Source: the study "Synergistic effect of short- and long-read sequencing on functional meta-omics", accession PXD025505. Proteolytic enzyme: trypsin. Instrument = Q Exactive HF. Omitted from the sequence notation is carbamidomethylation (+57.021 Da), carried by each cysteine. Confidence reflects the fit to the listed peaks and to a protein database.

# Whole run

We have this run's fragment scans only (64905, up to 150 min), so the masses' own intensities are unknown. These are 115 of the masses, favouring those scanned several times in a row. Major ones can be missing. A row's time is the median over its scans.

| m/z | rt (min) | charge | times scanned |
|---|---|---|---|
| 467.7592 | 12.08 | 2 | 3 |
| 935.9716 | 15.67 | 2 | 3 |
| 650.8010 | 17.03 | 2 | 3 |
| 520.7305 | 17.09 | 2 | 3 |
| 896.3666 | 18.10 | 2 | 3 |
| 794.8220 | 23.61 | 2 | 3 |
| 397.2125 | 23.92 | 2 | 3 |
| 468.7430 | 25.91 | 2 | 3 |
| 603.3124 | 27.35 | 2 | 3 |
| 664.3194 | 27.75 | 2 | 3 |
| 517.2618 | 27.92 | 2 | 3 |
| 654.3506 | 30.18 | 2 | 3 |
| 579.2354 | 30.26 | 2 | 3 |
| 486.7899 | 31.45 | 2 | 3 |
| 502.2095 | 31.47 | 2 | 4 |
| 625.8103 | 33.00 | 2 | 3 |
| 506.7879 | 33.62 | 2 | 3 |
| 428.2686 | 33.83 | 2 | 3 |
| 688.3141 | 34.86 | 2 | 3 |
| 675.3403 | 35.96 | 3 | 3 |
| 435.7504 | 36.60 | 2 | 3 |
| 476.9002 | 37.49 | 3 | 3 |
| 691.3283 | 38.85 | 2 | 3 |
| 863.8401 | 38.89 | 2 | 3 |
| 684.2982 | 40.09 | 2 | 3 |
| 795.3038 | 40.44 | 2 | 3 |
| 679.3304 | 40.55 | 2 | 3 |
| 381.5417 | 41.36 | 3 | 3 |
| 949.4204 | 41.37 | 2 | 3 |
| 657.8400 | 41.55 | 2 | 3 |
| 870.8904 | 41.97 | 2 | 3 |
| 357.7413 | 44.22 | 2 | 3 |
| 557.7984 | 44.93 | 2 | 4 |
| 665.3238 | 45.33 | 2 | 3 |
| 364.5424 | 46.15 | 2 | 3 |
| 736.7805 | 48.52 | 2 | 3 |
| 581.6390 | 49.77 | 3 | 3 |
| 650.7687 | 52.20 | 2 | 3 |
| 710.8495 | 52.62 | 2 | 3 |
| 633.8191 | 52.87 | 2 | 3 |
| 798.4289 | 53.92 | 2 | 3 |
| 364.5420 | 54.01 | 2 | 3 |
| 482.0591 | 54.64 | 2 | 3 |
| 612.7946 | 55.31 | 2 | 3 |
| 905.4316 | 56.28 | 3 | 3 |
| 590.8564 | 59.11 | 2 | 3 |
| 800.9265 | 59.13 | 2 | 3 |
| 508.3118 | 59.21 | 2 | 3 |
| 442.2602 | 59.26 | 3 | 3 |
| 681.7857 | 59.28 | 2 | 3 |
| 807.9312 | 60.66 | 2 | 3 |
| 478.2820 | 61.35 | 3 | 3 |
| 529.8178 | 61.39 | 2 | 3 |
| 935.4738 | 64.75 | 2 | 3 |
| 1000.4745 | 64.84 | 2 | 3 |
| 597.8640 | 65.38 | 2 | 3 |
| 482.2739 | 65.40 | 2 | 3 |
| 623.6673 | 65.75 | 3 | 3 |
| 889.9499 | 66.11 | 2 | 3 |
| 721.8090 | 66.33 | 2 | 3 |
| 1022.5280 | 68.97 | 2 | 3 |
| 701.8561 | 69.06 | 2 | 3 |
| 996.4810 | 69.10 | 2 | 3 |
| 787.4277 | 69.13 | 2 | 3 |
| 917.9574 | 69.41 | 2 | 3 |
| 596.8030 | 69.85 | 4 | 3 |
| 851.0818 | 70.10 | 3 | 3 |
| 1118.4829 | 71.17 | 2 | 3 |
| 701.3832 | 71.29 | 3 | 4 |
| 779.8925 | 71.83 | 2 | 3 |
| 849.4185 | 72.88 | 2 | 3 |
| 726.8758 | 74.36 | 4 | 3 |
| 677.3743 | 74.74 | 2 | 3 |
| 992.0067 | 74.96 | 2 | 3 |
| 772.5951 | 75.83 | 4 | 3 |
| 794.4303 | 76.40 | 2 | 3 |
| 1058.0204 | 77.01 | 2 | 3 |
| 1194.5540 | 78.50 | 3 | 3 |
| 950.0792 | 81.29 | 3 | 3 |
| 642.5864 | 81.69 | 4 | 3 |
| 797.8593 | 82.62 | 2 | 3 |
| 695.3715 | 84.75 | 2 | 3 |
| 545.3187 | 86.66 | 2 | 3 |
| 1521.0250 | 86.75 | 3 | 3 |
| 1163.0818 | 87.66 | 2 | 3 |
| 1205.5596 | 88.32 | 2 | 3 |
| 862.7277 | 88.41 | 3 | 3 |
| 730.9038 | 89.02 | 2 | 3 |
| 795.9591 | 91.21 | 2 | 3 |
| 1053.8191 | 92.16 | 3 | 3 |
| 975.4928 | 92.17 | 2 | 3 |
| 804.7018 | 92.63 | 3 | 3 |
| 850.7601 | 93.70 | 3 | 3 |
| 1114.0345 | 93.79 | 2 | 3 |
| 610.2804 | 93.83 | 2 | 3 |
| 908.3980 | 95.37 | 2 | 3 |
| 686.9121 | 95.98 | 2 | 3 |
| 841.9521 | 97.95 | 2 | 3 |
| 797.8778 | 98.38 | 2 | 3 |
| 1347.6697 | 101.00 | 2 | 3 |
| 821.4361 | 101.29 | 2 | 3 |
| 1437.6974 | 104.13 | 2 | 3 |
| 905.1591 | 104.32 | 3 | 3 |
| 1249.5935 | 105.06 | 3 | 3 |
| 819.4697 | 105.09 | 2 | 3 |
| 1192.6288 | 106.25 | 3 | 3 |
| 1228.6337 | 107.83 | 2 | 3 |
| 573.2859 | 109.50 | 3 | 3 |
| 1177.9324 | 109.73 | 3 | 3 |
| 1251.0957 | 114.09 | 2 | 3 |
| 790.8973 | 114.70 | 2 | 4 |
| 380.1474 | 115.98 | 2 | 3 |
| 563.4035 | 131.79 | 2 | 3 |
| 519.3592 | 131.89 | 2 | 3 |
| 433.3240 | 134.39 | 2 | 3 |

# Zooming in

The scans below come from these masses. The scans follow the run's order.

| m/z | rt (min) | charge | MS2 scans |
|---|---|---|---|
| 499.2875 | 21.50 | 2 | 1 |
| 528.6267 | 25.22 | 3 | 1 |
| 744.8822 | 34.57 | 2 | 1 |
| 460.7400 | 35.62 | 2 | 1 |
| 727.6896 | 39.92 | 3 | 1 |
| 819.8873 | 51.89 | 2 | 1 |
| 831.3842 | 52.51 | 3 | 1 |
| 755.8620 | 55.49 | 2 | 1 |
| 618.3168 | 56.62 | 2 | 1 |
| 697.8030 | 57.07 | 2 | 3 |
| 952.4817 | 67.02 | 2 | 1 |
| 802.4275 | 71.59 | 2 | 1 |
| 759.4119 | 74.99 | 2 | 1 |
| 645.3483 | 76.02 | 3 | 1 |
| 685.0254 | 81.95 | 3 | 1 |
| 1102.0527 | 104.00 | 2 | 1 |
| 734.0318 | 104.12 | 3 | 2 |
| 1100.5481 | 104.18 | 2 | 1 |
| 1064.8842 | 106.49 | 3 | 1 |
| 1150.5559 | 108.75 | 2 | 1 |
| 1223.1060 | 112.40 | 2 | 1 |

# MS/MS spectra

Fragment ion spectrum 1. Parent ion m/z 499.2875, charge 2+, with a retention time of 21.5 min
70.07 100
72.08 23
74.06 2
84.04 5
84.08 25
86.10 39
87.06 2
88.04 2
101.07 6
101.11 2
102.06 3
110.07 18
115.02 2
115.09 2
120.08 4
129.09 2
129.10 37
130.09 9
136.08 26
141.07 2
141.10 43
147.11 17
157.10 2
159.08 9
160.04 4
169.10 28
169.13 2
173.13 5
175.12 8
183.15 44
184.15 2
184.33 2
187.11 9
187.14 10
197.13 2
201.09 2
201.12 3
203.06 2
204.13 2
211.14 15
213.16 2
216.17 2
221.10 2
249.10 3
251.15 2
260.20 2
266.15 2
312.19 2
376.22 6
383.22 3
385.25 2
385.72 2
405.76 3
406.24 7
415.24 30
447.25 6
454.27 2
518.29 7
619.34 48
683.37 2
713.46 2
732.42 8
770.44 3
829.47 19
Ranking:
1. PAPITAAAGTK (high, 99%)
Peak annotations: 70.07: imm P, 619.34: y7, 183.15: internal PI-CO, 141.10: a2, 86.10: imm L/I, 129.10: y1-H2O, 415.24: y9 2+, 169.10: b2, 84.08: imm K-NH3, 829.47: y9, 147.11: y1, 211.14: internal PI, 130.09: y1-NH3, 159.08: internal GT, 732.42: y8, 518.29: y6, 406.24: y9-H2O 2+, 447.25: y5, 376.22: y4, 141.07: internal GT-H2O, 74.06: imm T, 101.11: imm K, 266.15: b3, 312.19: internal PIT

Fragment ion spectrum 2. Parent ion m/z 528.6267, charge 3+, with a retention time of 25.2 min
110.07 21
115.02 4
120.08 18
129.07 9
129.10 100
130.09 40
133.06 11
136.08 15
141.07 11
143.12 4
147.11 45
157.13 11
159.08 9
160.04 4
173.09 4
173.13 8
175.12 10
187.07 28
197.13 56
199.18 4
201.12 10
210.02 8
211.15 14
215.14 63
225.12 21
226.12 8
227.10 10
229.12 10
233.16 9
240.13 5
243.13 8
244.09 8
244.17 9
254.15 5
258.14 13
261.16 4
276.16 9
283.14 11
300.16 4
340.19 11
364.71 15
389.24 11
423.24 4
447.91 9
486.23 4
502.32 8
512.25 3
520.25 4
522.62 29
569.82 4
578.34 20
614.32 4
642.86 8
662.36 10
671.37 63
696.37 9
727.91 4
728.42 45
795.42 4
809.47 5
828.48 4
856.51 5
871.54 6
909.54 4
Ranking:
1. ELGEGNKKPEILEK (high, 99%)
Peak annotations: 129.10: y1-H2O, 215.14: a2, 671.37: y12 2+, 728.42: y6, 147.11: y1, 130.09: y1-NH3, 522.62: precursor-H2O 3+, 187.07: internal GE, 225.12: b2-H2O, 578.34: y10 2+, 364.71: y6 2+, 258.14: y2-H2O, 340.19: internal PEI, 389.24: y3, 227.10: internal PE, 662.36: y12-H2O 2+, 447.91: y12 3+, 159.08: internal GE-CO, 276.16: y2, 502.32: y4, 244.09: internal GEG, 243.13: b2, 642.86: y11 2+, 856.51: y7, 569.82: y10-NH3 2+, 727.91: y13 2+, 300.16: b3, 486.23: b5

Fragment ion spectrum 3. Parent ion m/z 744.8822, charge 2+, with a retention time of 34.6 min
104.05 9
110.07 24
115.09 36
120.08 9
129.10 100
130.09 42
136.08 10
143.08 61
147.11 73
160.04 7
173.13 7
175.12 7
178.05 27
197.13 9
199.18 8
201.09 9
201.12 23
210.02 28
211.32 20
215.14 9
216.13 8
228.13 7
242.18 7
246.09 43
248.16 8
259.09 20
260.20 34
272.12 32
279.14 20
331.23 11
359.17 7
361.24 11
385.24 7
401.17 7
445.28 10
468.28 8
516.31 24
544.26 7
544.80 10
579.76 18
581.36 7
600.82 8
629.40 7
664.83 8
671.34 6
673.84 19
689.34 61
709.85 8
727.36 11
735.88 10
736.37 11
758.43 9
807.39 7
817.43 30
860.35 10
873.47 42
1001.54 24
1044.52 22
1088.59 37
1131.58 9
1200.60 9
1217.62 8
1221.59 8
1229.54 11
Ranking:
1. AAEESKDEIANALK (high, 99%)
Peak annotations: 129.10: y1-H2O, 147.11: y1, 143.08: b2, 130.09: y1-NH3, 873.47: y8, 1088.59: y10, 115.09: a2, 260.20: y2, 272.12: b3, 516.31: y5, 259.09: internal EE, 673.84: y12 2+, 579.76: b11 2+, 331.23: y3, 1229.54: b12, 736.37: precursor-NH3 2+, 445.28: y4, 544.80: y10 2+, 735.88: precursor-H2O 2+, 860.35: b8, 758.43: y7, 201.09: internal AE, 1200.60: y11-NH3, 216.13: internal SK, 1217.62: y11, 600.82: y11-NH3 2+, 664.83: y12-H2O 2+, 401.17: b4, 629.40: y6, 242.18: y2-H2O

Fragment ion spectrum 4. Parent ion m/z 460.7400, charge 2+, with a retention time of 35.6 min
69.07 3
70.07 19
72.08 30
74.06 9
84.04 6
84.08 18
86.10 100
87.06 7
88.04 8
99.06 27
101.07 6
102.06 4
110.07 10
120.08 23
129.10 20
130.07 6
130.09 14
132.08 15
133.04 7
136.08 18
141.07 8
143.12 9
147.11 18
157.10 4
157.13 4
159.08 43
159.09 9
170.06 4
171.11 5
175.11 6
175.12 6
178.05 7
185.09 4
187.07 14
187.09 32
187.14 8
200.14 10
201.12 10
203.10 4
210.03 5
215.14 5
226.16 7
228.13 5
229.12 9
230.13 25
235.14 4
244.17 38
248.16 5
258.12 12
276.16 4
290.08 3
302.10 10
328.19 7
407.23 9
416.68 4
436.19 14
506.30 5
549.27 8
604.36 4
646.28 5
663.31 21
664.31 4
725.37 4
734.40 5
Ranking:
1. DADIVYPK (high, 99%)
Peak annotations: 86.10: imm L/I, 159.08: a2, 244.17: y2, 72.08: imm V, 129.10: y1-H2O, 70.07: imm P, 84.08: imm K-NH3, 136.08: imm Y, 147.11: y1, 187.07: b2, 130.09: y1-NH3, 201.12: internal DI-CO, 302.10: b3, 407.23: y3, 229.12: internal DI, 88.04: a1, 328.19: internal DIV, 226.16: y2-H2O, 506.30: y4, 734.40: y6

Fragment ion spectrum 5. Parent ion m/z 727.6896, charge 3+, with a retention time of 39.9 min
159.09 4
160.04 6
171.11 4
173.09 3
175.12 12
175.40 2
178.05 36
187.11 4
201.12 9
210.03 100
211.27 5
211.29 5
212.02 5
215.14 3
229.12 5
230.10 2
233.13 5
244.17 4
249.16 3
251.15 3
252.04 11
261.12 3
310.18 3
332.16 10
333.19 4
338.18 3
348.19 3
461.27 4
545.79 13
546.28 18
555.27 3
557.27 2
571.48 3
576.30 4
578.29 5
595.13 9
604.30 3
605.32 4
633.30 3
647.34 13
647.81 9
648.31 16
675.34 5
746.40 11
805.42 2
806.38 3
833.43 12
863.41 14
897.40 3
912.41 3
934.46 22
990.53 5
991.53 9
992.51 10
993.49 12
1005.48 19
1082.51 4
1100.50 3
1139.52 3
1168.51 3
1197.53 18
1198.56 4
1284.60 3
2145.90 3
Ranking:
1. EVVGHSGTYTGSATSVADLNSK as its M+1 isotope (fairly high, 90%)
Peak annotations: 648.31: b7-H2O, 647.34: y6, 833.43: y8, 746.40: y7, 201.12: a2, 229.12: b2, 461.27: y4, 576.30: y5, 348.19: y3, 310.18: b3-H2O, 912.41: b9-H2O

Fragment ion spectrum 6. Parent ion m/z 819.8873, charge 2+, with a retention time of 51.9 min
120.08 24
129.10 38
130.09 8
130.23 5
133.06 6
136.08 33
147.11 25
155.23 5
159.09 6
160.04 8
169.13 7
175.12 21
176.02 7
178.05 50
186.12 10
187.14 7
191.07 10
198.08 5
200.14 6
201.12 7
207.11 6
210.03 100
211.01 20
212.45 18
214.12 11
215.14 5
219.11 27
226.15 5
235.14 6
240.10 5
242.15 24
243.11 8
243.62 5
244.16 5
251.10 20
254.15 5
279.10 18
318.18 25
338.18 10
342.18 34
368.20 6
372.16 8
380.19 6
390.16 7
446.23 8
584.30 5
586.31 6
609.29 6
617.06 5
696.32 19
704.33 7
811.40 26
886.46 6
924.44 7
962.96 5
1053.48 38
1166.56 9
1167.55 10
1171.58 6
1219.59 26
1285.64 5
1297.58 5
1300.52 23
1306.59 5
Ranking:
1. VNQMIEDISYNNAK (fairly high, 90%)
Peak annotations: 129.10: y1-H2O, 1053.48: y9, 342.18: b3, 136.08: imm Y, 147.11: y1, 696.32: y6, 214.12: b2, 186.12: a2, 1166.56: y10, 446.23: y4, 130.09: y1-NH3, 704.33: y12-H2O 2+, 924.44: y8, 201.12: y2-NH3, 200.14: y2-H2O, 609.29: y5

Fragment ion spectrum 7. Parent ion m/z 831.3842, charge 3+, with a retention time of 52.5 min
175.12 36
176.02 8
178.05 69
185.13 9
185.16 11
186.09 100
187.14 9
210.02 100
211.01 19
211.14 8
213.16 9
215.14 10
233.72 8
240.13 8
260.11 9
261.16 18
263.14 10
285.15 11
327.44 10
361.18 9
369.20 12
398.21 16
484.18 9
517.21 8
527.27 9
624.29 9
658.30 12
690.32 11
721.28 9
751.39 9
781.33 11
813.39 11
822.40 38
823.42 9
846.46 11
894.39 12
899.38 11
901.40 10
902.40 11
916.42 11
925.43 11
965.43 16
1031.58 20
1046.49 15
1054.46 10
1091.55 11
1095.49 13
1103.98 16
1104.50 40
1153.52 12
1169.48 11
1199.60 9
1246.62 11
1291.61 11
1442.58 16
Ranking:
1. GQVN[Deamidated]GITQHLCLDNSYYEHNK as its M+1 isotope (fairly high, 90%)
Peak annotations: 186.09: b2, 261.16: y2, 1442.58: y11, 1103.98: y18 2+, 398.21: y3, 1046.49: y17 2+, 1095.49: y18-NH3 2+, 1153.52: y19 2+, 690.32: y5, 285.15: b3, 1169.48: y9, 902.40: y14-NH3 2+, 901.40: b16 2+, 1054.46: y8

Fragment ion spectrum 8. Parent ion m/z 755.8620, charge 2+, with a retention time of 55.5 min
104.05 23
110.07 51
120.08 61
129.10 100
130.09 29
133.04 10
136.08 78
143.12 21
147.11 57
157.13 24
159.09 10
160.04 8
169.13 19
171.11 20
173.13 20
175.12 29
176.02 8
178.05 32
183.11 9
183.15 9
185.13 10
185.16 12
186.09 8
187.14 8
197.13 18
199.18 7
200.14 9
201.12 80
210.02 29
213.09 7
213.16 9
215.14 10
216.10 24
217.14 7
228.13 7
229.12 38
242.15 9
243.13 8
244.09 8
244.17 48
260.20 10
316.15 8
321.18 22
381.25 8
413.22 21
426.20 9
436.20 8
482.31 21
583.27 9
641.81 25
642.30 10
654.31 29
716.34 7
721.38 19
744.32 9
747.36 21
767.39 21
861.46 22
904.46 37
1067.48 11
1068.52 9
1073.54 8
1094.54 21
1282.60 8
Ranking:
1. DISQYHLAFDSSK (high, 99%)
Peak annotations: 129.10: y1-H2O, 201.12: a2, 136.08: imm Y, 120.08: imm F, 147.11: y1, 110.07: imm H, 229.12: b2, 904.46: y8, 654.31: y6, 130.09: y1-NH3, 641.81: y11 2+, 216.10: internal SQ, 157.13: internal LA-CO, 321.18: y3, 747.36: precursor-NH3 2+, 767.39: y7, 185.13: internal LA, 583.27: y5, 744.32: b6, 426.20: b4-H2O, 316.15: b3, 1282.60: y11, 436.20: y4

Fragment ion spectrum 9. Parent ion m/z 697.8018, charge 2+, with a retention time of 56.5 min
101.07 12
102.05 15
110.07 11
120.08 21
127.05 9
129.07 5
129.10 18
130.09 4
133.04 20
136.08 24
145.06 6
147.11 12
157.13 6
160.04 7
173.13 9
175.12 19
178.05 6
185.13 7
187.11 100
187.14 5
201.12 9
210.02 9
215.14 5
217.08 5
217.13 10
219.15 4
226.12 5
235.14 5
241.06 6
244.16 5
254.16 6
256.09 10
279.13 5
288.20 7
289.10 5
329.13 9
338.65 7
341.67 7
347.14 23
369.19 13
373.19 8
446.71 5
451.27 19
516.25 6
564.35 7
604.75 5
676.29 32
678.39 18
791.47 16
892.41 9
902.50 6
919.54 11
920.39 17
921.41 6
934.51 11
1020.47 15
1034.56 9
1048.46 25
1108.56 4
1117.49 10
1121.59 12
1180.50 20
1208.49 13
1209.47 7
Ranking:
1. RPDFCPFQCPA (high, 99%)
Peak annotations: 187.11: y2, 676.29: b5, 1048.46: b8, 347.14: y3, 120.08: imm F, 133.04: imm C(cam), 1180.50: a9, 1020.47: a8, 1208.49: b9, 369.19: b3, 101.07: imm Q, 329.13: y3-H2O, 373.19: internal PFQ, 338.65: b5 2+, 516.25: b4, 254.16: b2, 604.75: b9 2+

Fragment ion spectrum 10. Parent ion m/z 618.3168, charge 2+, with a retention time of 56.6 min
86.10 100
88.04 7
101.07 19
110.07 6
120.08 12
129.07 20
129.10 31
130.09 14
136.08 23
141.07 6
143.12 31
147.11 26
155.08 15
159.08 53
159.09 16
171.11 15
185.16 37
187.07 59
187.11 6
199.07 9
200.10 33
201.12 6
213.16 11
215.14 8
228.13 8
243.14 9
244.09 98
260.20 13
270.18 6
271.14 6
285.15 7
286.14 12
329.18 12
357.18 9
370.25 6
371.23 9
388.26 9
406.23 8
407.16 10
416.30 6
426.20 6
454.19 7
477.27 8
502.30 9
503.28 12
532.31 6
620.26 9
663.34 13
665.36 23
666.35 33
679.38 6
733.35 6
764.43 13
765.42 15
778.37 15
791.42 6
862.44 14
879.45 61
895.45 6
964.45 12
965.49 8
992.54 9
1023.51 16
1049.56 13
Ranking:
1. DAGLNVYDQIK (high, 99%)
Peak annotations: 86.10: imm L/I, 244.09: b3, 879.45: y7, 187.07: b2, 159.08: a2, 666.35: y5, 129.10: y1-H2O, 143.12: internal GL-CO, 147.11: y1, 136.08: imm Y, 129.07: internal AG, 101.07: imm Q, 765.42: y6, 171.11: internal GL, 130.09: y1-NH3, 862.44: y7-NH3, 1049.56: y9, 260.20: y2, 329.18: a4, 503.28: y4, 407.16: internal YDQ, 357.18: b4, 371.23: y3-NH3, 388.26: y3, 992.54: y8, 228.13: internal LN, 88.04: a1, 285.15: internal GLN, 454.19: b5-NH3, 370.25: y3-H2O, 733.35: b7

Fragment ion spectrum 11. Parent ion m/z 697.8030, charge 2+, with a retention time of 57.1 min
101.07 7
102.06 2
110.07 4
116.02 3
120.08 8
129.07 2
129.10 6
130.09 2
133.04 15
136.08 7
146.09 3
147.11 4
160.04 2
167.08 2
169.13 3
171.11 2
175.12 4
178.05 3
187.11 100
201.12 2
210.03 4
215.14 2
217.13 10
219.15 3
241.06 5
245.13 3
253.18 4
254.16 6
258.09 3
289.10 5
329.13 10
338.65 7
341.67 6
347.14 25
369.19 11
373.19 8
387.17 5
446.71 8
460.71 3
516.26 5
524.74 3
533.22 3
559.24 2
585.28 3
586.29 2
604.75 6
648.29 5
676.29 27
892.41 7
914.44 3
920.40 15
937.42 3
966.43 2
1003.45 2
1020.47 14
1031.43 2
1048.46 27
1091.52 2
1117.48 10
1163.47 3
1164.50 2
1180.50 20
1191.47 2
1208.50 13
Same precursor as scan 9. Recurring here: scan 9's b4, b5, b5 2+, b8, b9, b9 2+, y2 and y3.
Ranking:
1. RPDFCPFQCPA (high, 99%)
Peak annotations: 187.11: y2, 1048.46: b8, 676.29: b5, 347.14: y3, 1180.50: a9, 133.04: imm C(cam), 920.40: b7, 1020.47: a8, 1208.50: b9, 369.19: b3, 217.13: internal PF-CO, 329.13: y3-H2O, 120.08: imm F, 373.19: internal PFQ, 338.65: b5 2+, 101.07: imm Q, 892.41: a7, 604.75: b9 2+, 254.16: b2, 648.29: a5, 387.17: b6 2+, 516.26: b4, 289.10: internal QC, 245.13: internal PF, 524.74: b8 2+, 258.09: internal CP, 460.71: b7 2+, 533.22: internal CPFQ, 1191.47: b9-NH3, 1031.43: b8-NH3

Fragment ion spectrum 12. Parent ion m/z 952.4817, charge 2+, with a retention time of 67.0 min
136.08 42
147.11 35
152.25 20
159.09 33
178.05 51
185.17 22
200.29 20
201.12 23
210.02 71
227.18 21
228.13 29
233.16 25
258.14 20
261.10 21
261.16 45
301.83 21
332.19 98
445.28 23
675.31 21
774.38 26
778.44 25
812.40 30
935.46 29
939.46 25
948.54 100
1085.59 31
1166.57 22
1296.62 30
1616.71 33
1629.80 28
Ranking:
1. LFEDNAEHGLGLYLGQK (low, 50%)
2. LFEDNAEHGLGLYIGQK (low, 50%)
Peak annotations for the first candidate: 948.54: y9, 332.19: y3, 261.16: b2, 136.08: imm Y, 147.11: y1, 1296.62: b12, 228.13: internal GLG, 1629.80: b15, 233.16: a2, 778.44: y7, 445.28: y4, 258.14: y2-NH3

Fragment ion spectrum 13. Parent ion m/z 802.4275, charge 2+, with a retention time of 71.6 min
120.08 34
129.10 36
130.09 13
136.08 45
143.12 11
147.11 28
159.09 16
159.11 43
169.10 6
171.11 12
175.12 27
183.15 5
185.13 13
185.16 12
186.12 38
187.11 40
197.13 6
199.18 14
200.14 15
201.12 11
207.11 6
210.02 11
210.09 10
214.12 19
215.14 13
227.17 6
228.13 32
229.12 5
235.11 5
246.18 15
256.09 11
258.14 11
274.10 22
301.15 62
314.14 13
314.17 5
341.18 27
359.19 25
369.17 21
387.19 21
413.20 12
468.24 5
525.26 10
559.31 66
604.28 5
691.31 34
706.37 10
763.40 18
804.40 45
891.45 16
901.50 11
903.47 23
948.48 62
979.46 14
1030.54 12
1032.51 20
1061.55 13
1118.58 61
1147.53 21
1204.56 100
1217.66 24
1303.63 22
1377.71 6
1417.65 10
Ranking:
1. ESGLVGLGGAGFPTDVK (fairly high, 90%)
Peak annotations: 559.31: y5, 948.48: y10, 1118.58: y12, 129.10: y1-H2O, 120.08: imm F, 228.13: internal GLG, 147.11: y1, 359.19: a4, 1217.66: y13, 274.10: b3, 387.19: b4, 369.17: b4-H2O, 763.40: y7, 891.45: y9, 246.18: y2, 1061.55: y11, 130.09: y1-NH3, 314.14: internal PTD, 413.20: internal PTDV, 258.14: internal SGL, 256.09: b3-H2O, 525.26: b6-H2O, 706.37: y6, 468.24: b5-H2O

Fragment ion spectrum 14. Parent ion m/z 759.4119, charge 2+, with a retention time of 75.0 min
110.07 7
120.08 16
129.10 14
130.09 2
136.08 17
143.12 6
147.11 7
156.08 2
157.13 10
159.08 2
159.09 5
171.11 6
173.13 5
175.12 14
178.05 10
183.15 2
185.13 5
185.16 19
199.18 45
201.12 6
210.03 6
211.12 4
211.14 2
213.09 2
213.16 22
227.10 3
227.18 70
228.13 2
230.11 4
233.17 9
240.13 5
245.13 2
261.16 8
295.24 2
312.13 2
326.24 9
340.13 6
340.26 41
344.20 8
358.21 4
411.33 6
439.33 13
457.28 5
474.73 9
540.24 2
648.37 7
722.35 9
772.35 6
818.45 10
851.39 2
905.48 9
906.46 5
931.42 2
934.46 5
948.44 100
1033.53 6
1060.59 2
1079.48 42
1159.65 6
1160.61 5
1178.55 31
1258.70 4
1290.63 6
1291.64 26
Ranking:
1. IIIVMPETMSVER (fairly high, 90%)
Peak annotations: 948.44: y8, 227.18: b2, 199.18: a2, 1079.48: y9, 340.26: b3, 1178.55: y10, 1291.64: y11, 213.16: internal IV, 185.16: internal IV-CO, 175.12: y1, 439.33: b4, 326.24: internal IIV, 474.73: y8 2+, 722.35: y6, 344.20: internal IVM, 411.33: a4, 457.28: internal IIVM, 227.10: internal PE, 540.24: y9 2+, 931.42: y8-NH3, 851.39: y7

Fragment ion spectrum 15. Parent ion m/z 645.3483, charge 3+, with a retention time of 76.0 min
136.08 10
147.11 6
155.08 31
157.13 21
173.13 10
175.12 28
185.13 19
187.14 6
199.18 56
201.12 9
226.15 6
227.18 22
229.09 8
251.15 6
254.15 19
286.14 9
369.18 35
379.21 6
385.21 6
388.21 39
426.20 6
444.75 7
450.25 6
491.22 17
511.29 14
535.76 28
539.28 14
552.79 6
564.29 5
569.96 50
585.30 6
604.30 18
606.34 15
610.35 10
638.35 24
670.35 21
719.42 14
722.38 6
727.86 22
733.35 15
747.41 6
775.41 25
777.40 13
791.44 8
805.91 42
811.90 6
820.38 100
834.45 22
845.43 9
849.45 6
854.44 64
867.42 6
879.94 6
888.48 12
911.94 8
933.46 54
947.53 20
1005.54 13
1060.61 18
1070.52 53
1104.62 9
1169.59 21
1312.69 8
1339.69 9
Ranking:
1. ILPGVDGLVHISEISNDR (high, 99%)
Peak annotations: 820.38: y7, 854.44: y16 2+, 199.18: a2, 933.46: y8, 1070.52: y9, 569.96: y16 3+, 805.91: y15 2+, 369.18: internal PGVD, 155.08: internal PG, 175.12: y1, 535.76: y9 2+, 727.86: y13 2+, 227.18: b2, 1169.59: y10, 670.35: y12 2+, 254.15: internal PGV, 604.30: y5, 491.22: y4, 733.35: y6, 539.28: internal PGVDGL, 777.40: y14 2+, 173.13: internal IS-CO, 1339.69: y12, 201.12: internal IS, 845.43: y16-H2O 2+, 286.14: internal DGL, 585.30: y10 2+, 426.20: internal PGVDG, 251.15: internal HI, 385.21: internal VDGL

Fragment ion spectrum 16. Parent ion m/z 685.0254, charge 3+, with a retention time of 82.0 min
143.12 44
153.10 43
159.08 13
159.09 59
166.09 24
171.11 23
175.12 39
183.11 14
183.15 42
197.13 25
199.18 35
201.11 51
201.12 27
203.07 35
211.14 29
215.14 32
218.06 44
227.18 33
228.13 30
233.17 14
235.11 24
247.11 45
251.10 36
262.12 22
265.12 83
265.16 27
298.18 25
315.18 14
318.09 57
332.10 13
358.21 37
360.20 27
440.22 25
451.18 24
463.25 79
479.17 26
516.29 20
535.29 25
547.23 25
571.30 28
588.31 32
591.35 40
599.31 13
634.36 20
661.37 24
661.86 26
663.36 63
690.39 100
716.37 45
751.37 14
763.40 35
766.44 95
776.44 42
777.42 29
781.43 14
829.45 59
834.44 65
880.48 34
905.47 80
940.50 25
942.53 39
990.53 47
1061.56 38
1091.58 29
Ranking:
1. EYPMPLFLAGKDPVYVGR as its M+1 isotope (fairly high, 90%)
Peak annotations: 690.39: y6, 766.44: y14 2+, 265.12: a2, 990.53: y9, 175.12: y1, 880.48: y16 2+, 661.86: y12 2+ 13C, 661.37: y12 2+

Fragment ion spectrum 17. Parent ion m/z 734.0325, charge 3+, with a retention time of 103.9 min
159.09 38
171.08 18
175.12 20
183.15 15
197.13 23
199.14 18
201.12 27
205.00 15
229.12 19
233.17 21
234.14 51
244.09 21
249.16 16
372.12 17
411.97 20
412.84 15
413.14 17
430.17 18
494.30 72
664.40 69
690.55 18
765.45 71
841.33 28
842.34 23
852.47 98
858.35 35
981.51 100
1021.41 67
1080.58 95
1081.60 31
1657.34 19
Ranking:
1. WNEVEAEYVVESTGLFLSK (high, 99%)
Peak annotations: 981.51: y9, 852.47: y8, 1080.58: y10, 494.30: y4, 765.45: y7, 664.40: y6, 1021.41: b8, 234.14: y2, 159.09: imm W, 858.35: b7, 841.33: b7-NH3, 244.09: internal NE, 229.12: internal EV, 430.17: b3, 199.14: internal VV, 413.14: b3-NH3

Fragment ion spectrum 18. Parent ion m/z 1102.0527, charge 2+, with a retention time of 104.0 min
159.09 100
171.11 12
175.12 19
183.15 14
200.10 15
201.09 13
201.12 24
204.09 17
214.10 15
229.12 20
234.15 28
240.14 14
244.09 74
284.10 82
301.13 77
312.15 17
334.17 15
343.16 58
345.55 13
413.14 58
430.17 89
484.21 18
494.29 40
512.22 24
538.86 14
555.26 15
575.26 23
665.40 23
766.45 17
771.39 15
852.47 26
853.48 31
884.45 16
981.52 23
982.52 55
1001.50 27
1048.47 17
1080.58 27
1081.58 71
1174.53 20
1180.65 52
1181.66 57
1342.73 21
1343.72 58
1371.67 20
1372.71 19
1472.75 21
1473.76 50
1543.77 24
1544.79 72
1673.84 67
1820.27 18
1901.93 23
Ranking:
1. WNEVEAEYVVESTGLFLSK as its M+3 isotope (fairly high, 90%)
Peak annotations: 159.09: imm W, 430.17: b3, 284.10: b2-NH3, 301.13: b2, 1081.58: y10 13C, 413.14: b3-NH3, 343.16: internal NEV, 982.52: y9 13C, 494.29: y4, 853.48: y8 13C, 234.15: y2, 1080.58: y10, 852.47: y8, 512.22: b4-NH3, 981.52: y9, 1342.73: y12

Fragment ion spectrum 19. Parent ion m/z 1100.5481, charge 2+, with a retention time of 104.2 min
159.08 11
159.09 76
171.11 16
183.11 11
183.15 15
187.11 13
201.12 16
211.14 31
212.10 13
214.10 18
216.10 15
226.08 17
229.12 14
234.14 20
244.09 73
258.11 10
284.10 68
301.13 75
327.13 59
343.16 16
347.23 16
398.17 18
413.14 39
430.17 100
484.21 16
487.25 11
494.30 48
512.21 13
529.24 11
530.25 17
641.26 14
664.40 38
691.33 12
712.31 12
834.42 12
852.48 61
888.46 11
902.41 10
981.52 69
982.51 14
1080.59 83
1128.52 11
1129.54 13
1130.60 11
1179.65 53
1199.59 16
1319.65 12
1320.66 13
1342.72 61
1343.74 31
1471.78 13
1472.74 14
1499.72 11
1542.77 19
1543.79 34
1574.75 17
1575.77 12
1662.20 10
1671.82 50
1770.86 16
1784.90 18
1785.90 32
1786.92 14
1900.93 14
The same neutral mass as scan 17, at another charge and at about the same time. Recurring here: that scan's b3, y2, y4, y6, y8, y9 and y10.
Ranking:
1. WNEVEAEYVVESTGLFLSK (high, 99%)
Peak annotations: 430.17: b3, 1080.59: y10, 159.09: imm W, 301.13: b2, 244.09: internal NE, 981.52: y9, 284.10: b2-NH3, 852.48: y8, 1342.72: y12, 1179.65: y11, 494.30: y4, 413.14: b3-NH3, 664.40: y6, 234.14: y2, 226.08: internal NE-H2O, 201.12: internal LS, 171.11: internal GL, 347.23: y3, 343.16: internal NEV, 216.10: internal NE-CO, 229.12: internal EV, 641.26: b5-NH3, 512.21: b4-NH3, 1471.78: y13, 183.11: internal LS-H2O, 159.08: internal TG, 529.24: b4

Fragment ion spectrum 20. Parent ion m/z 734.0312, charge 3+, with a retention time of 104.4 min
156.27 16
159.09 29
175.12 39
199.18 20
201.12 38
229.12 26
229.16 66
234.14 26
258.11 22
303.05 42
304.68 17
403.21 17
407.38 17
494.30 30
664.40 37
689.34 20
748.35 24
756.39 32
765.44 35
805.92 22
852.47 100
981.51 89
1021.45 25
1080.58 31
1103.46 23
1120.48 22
Same precursor as scan 17. Shared peaks include scan 17's y2, y4, y6, y7, y8, y9 and y10.
Ranking:
1. WNEVEAEYVVESTGLFLSK (fairly high, 90%)
Peak annotations: 852.47: y8, 981.51: y9, 201.12: internal LS, 664.40: y6, 765.44: y7, 1080.58: y10, 494.30: y4, 159.09: imm W, 229.12: internal EV, 234.14: y2, 1103.46: b9-NH3, 1120.48: b9

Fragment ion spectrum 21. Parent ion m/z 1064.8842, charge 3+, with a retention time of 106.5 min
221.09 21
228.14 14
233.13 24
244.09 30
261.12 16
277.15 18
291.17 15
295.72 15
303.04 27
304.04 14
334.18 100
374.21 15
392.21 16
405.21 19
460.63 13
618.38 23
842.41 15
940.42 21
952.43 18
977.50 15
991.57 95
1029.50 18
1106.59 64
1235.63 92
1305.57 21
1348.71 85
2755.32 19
Ranking: unassigned

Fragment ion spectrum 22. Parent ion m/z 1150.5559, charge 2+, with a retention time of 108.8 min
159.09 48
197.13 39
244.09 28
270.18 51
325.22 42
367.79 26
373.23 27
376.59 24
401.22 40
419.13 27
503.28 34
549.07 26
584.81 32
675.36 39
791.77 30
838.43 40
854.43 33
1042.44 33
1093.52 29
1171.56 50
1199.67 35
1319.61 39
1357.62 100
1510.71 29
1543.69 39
Ranking:
1. VLGMIDQWWDFAYTAGDAIK (fairly high, 90%)
Peak annotations: 1357.62: y12, 270.18: b3, 1171.56: y11, 159.09: imm W, 838.43: y8, 401.22: b4, 675.36: y7, 503.28: y5, 244.09: internal DQ, 373.23: a4

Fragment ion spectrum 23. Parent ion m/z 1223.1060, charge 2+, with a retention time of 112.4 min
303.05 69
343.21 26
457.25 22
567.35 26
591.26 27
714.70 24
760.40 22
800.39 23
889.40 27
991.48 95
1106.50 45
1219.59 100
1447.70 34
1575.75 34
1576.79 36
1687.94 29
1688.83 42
Ranking:
1. EFGGFAFLENIIDGYSNLNPAR as its M+1 isotope (fairly high, 90%)
Peak annotations: 1219.59: y11, 991.48: y9, 1106.50: y10, 1688.83: y15, 1575.75: y14, 591.26: b6-H2O, 343.21: y3, 457.25: y4

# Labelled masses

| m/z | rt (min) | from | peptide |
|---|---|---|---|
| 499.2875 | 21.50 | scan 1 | PAPITAAAGTK |
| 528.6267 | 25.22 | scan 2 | ELGEGNKKPEILEK |
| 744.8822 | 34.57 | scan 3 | AAEESKDEIANALK |
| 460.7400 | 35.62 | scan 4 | DADIVYPK |
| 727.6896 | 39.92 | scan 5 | EVVGHSGTYTGSATSVADLNSK as its M+1 isotope |
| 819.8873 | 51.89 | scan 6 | VNQMIEDISYNNAK |
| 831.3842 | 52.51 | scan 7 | GQVN[Deamidated]GITQHLCLDNSYYEHNK as its M+1 isotope |
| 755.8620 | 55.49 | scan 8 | DISQYHLAFDSSK |
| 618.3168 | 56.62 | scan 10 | DAGLNVYDQIK |
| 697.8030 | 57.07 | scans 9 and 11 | RPDFCPFQCPA |
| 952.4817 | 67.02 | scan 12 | LFEDNAEHGLGLYLGQK (I or L uncertain) |
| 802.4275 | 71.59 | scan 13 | ESGLVGLGGAGFPTDVK |
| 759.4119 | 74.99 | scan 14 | IIIVMPETMSVER |
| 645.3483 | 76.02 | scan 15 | ILPGVDGLVHISEISNDR |
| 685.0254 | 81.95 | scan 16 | EYPMPLFLAGKDPVYVGR as its M+1 isotope |
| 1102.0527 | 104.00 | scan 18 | WNEVEAEYVVESTGLFLSK as its M+3 isotope |
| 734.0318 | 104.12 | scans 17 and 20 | WNEVEAEYVVESTGLFLSK |
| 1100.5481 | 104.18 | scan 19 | WNEVEAEYVVESTGLFLSK |
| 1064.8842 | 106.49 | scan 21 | unassigned |
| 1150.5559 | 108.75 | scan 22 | VLGMIDQWWDFAYTAGDAIK |
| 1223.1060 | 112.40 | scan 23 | EFGGFAFLENIIDGYSNLNPAR as its M+1 isotope |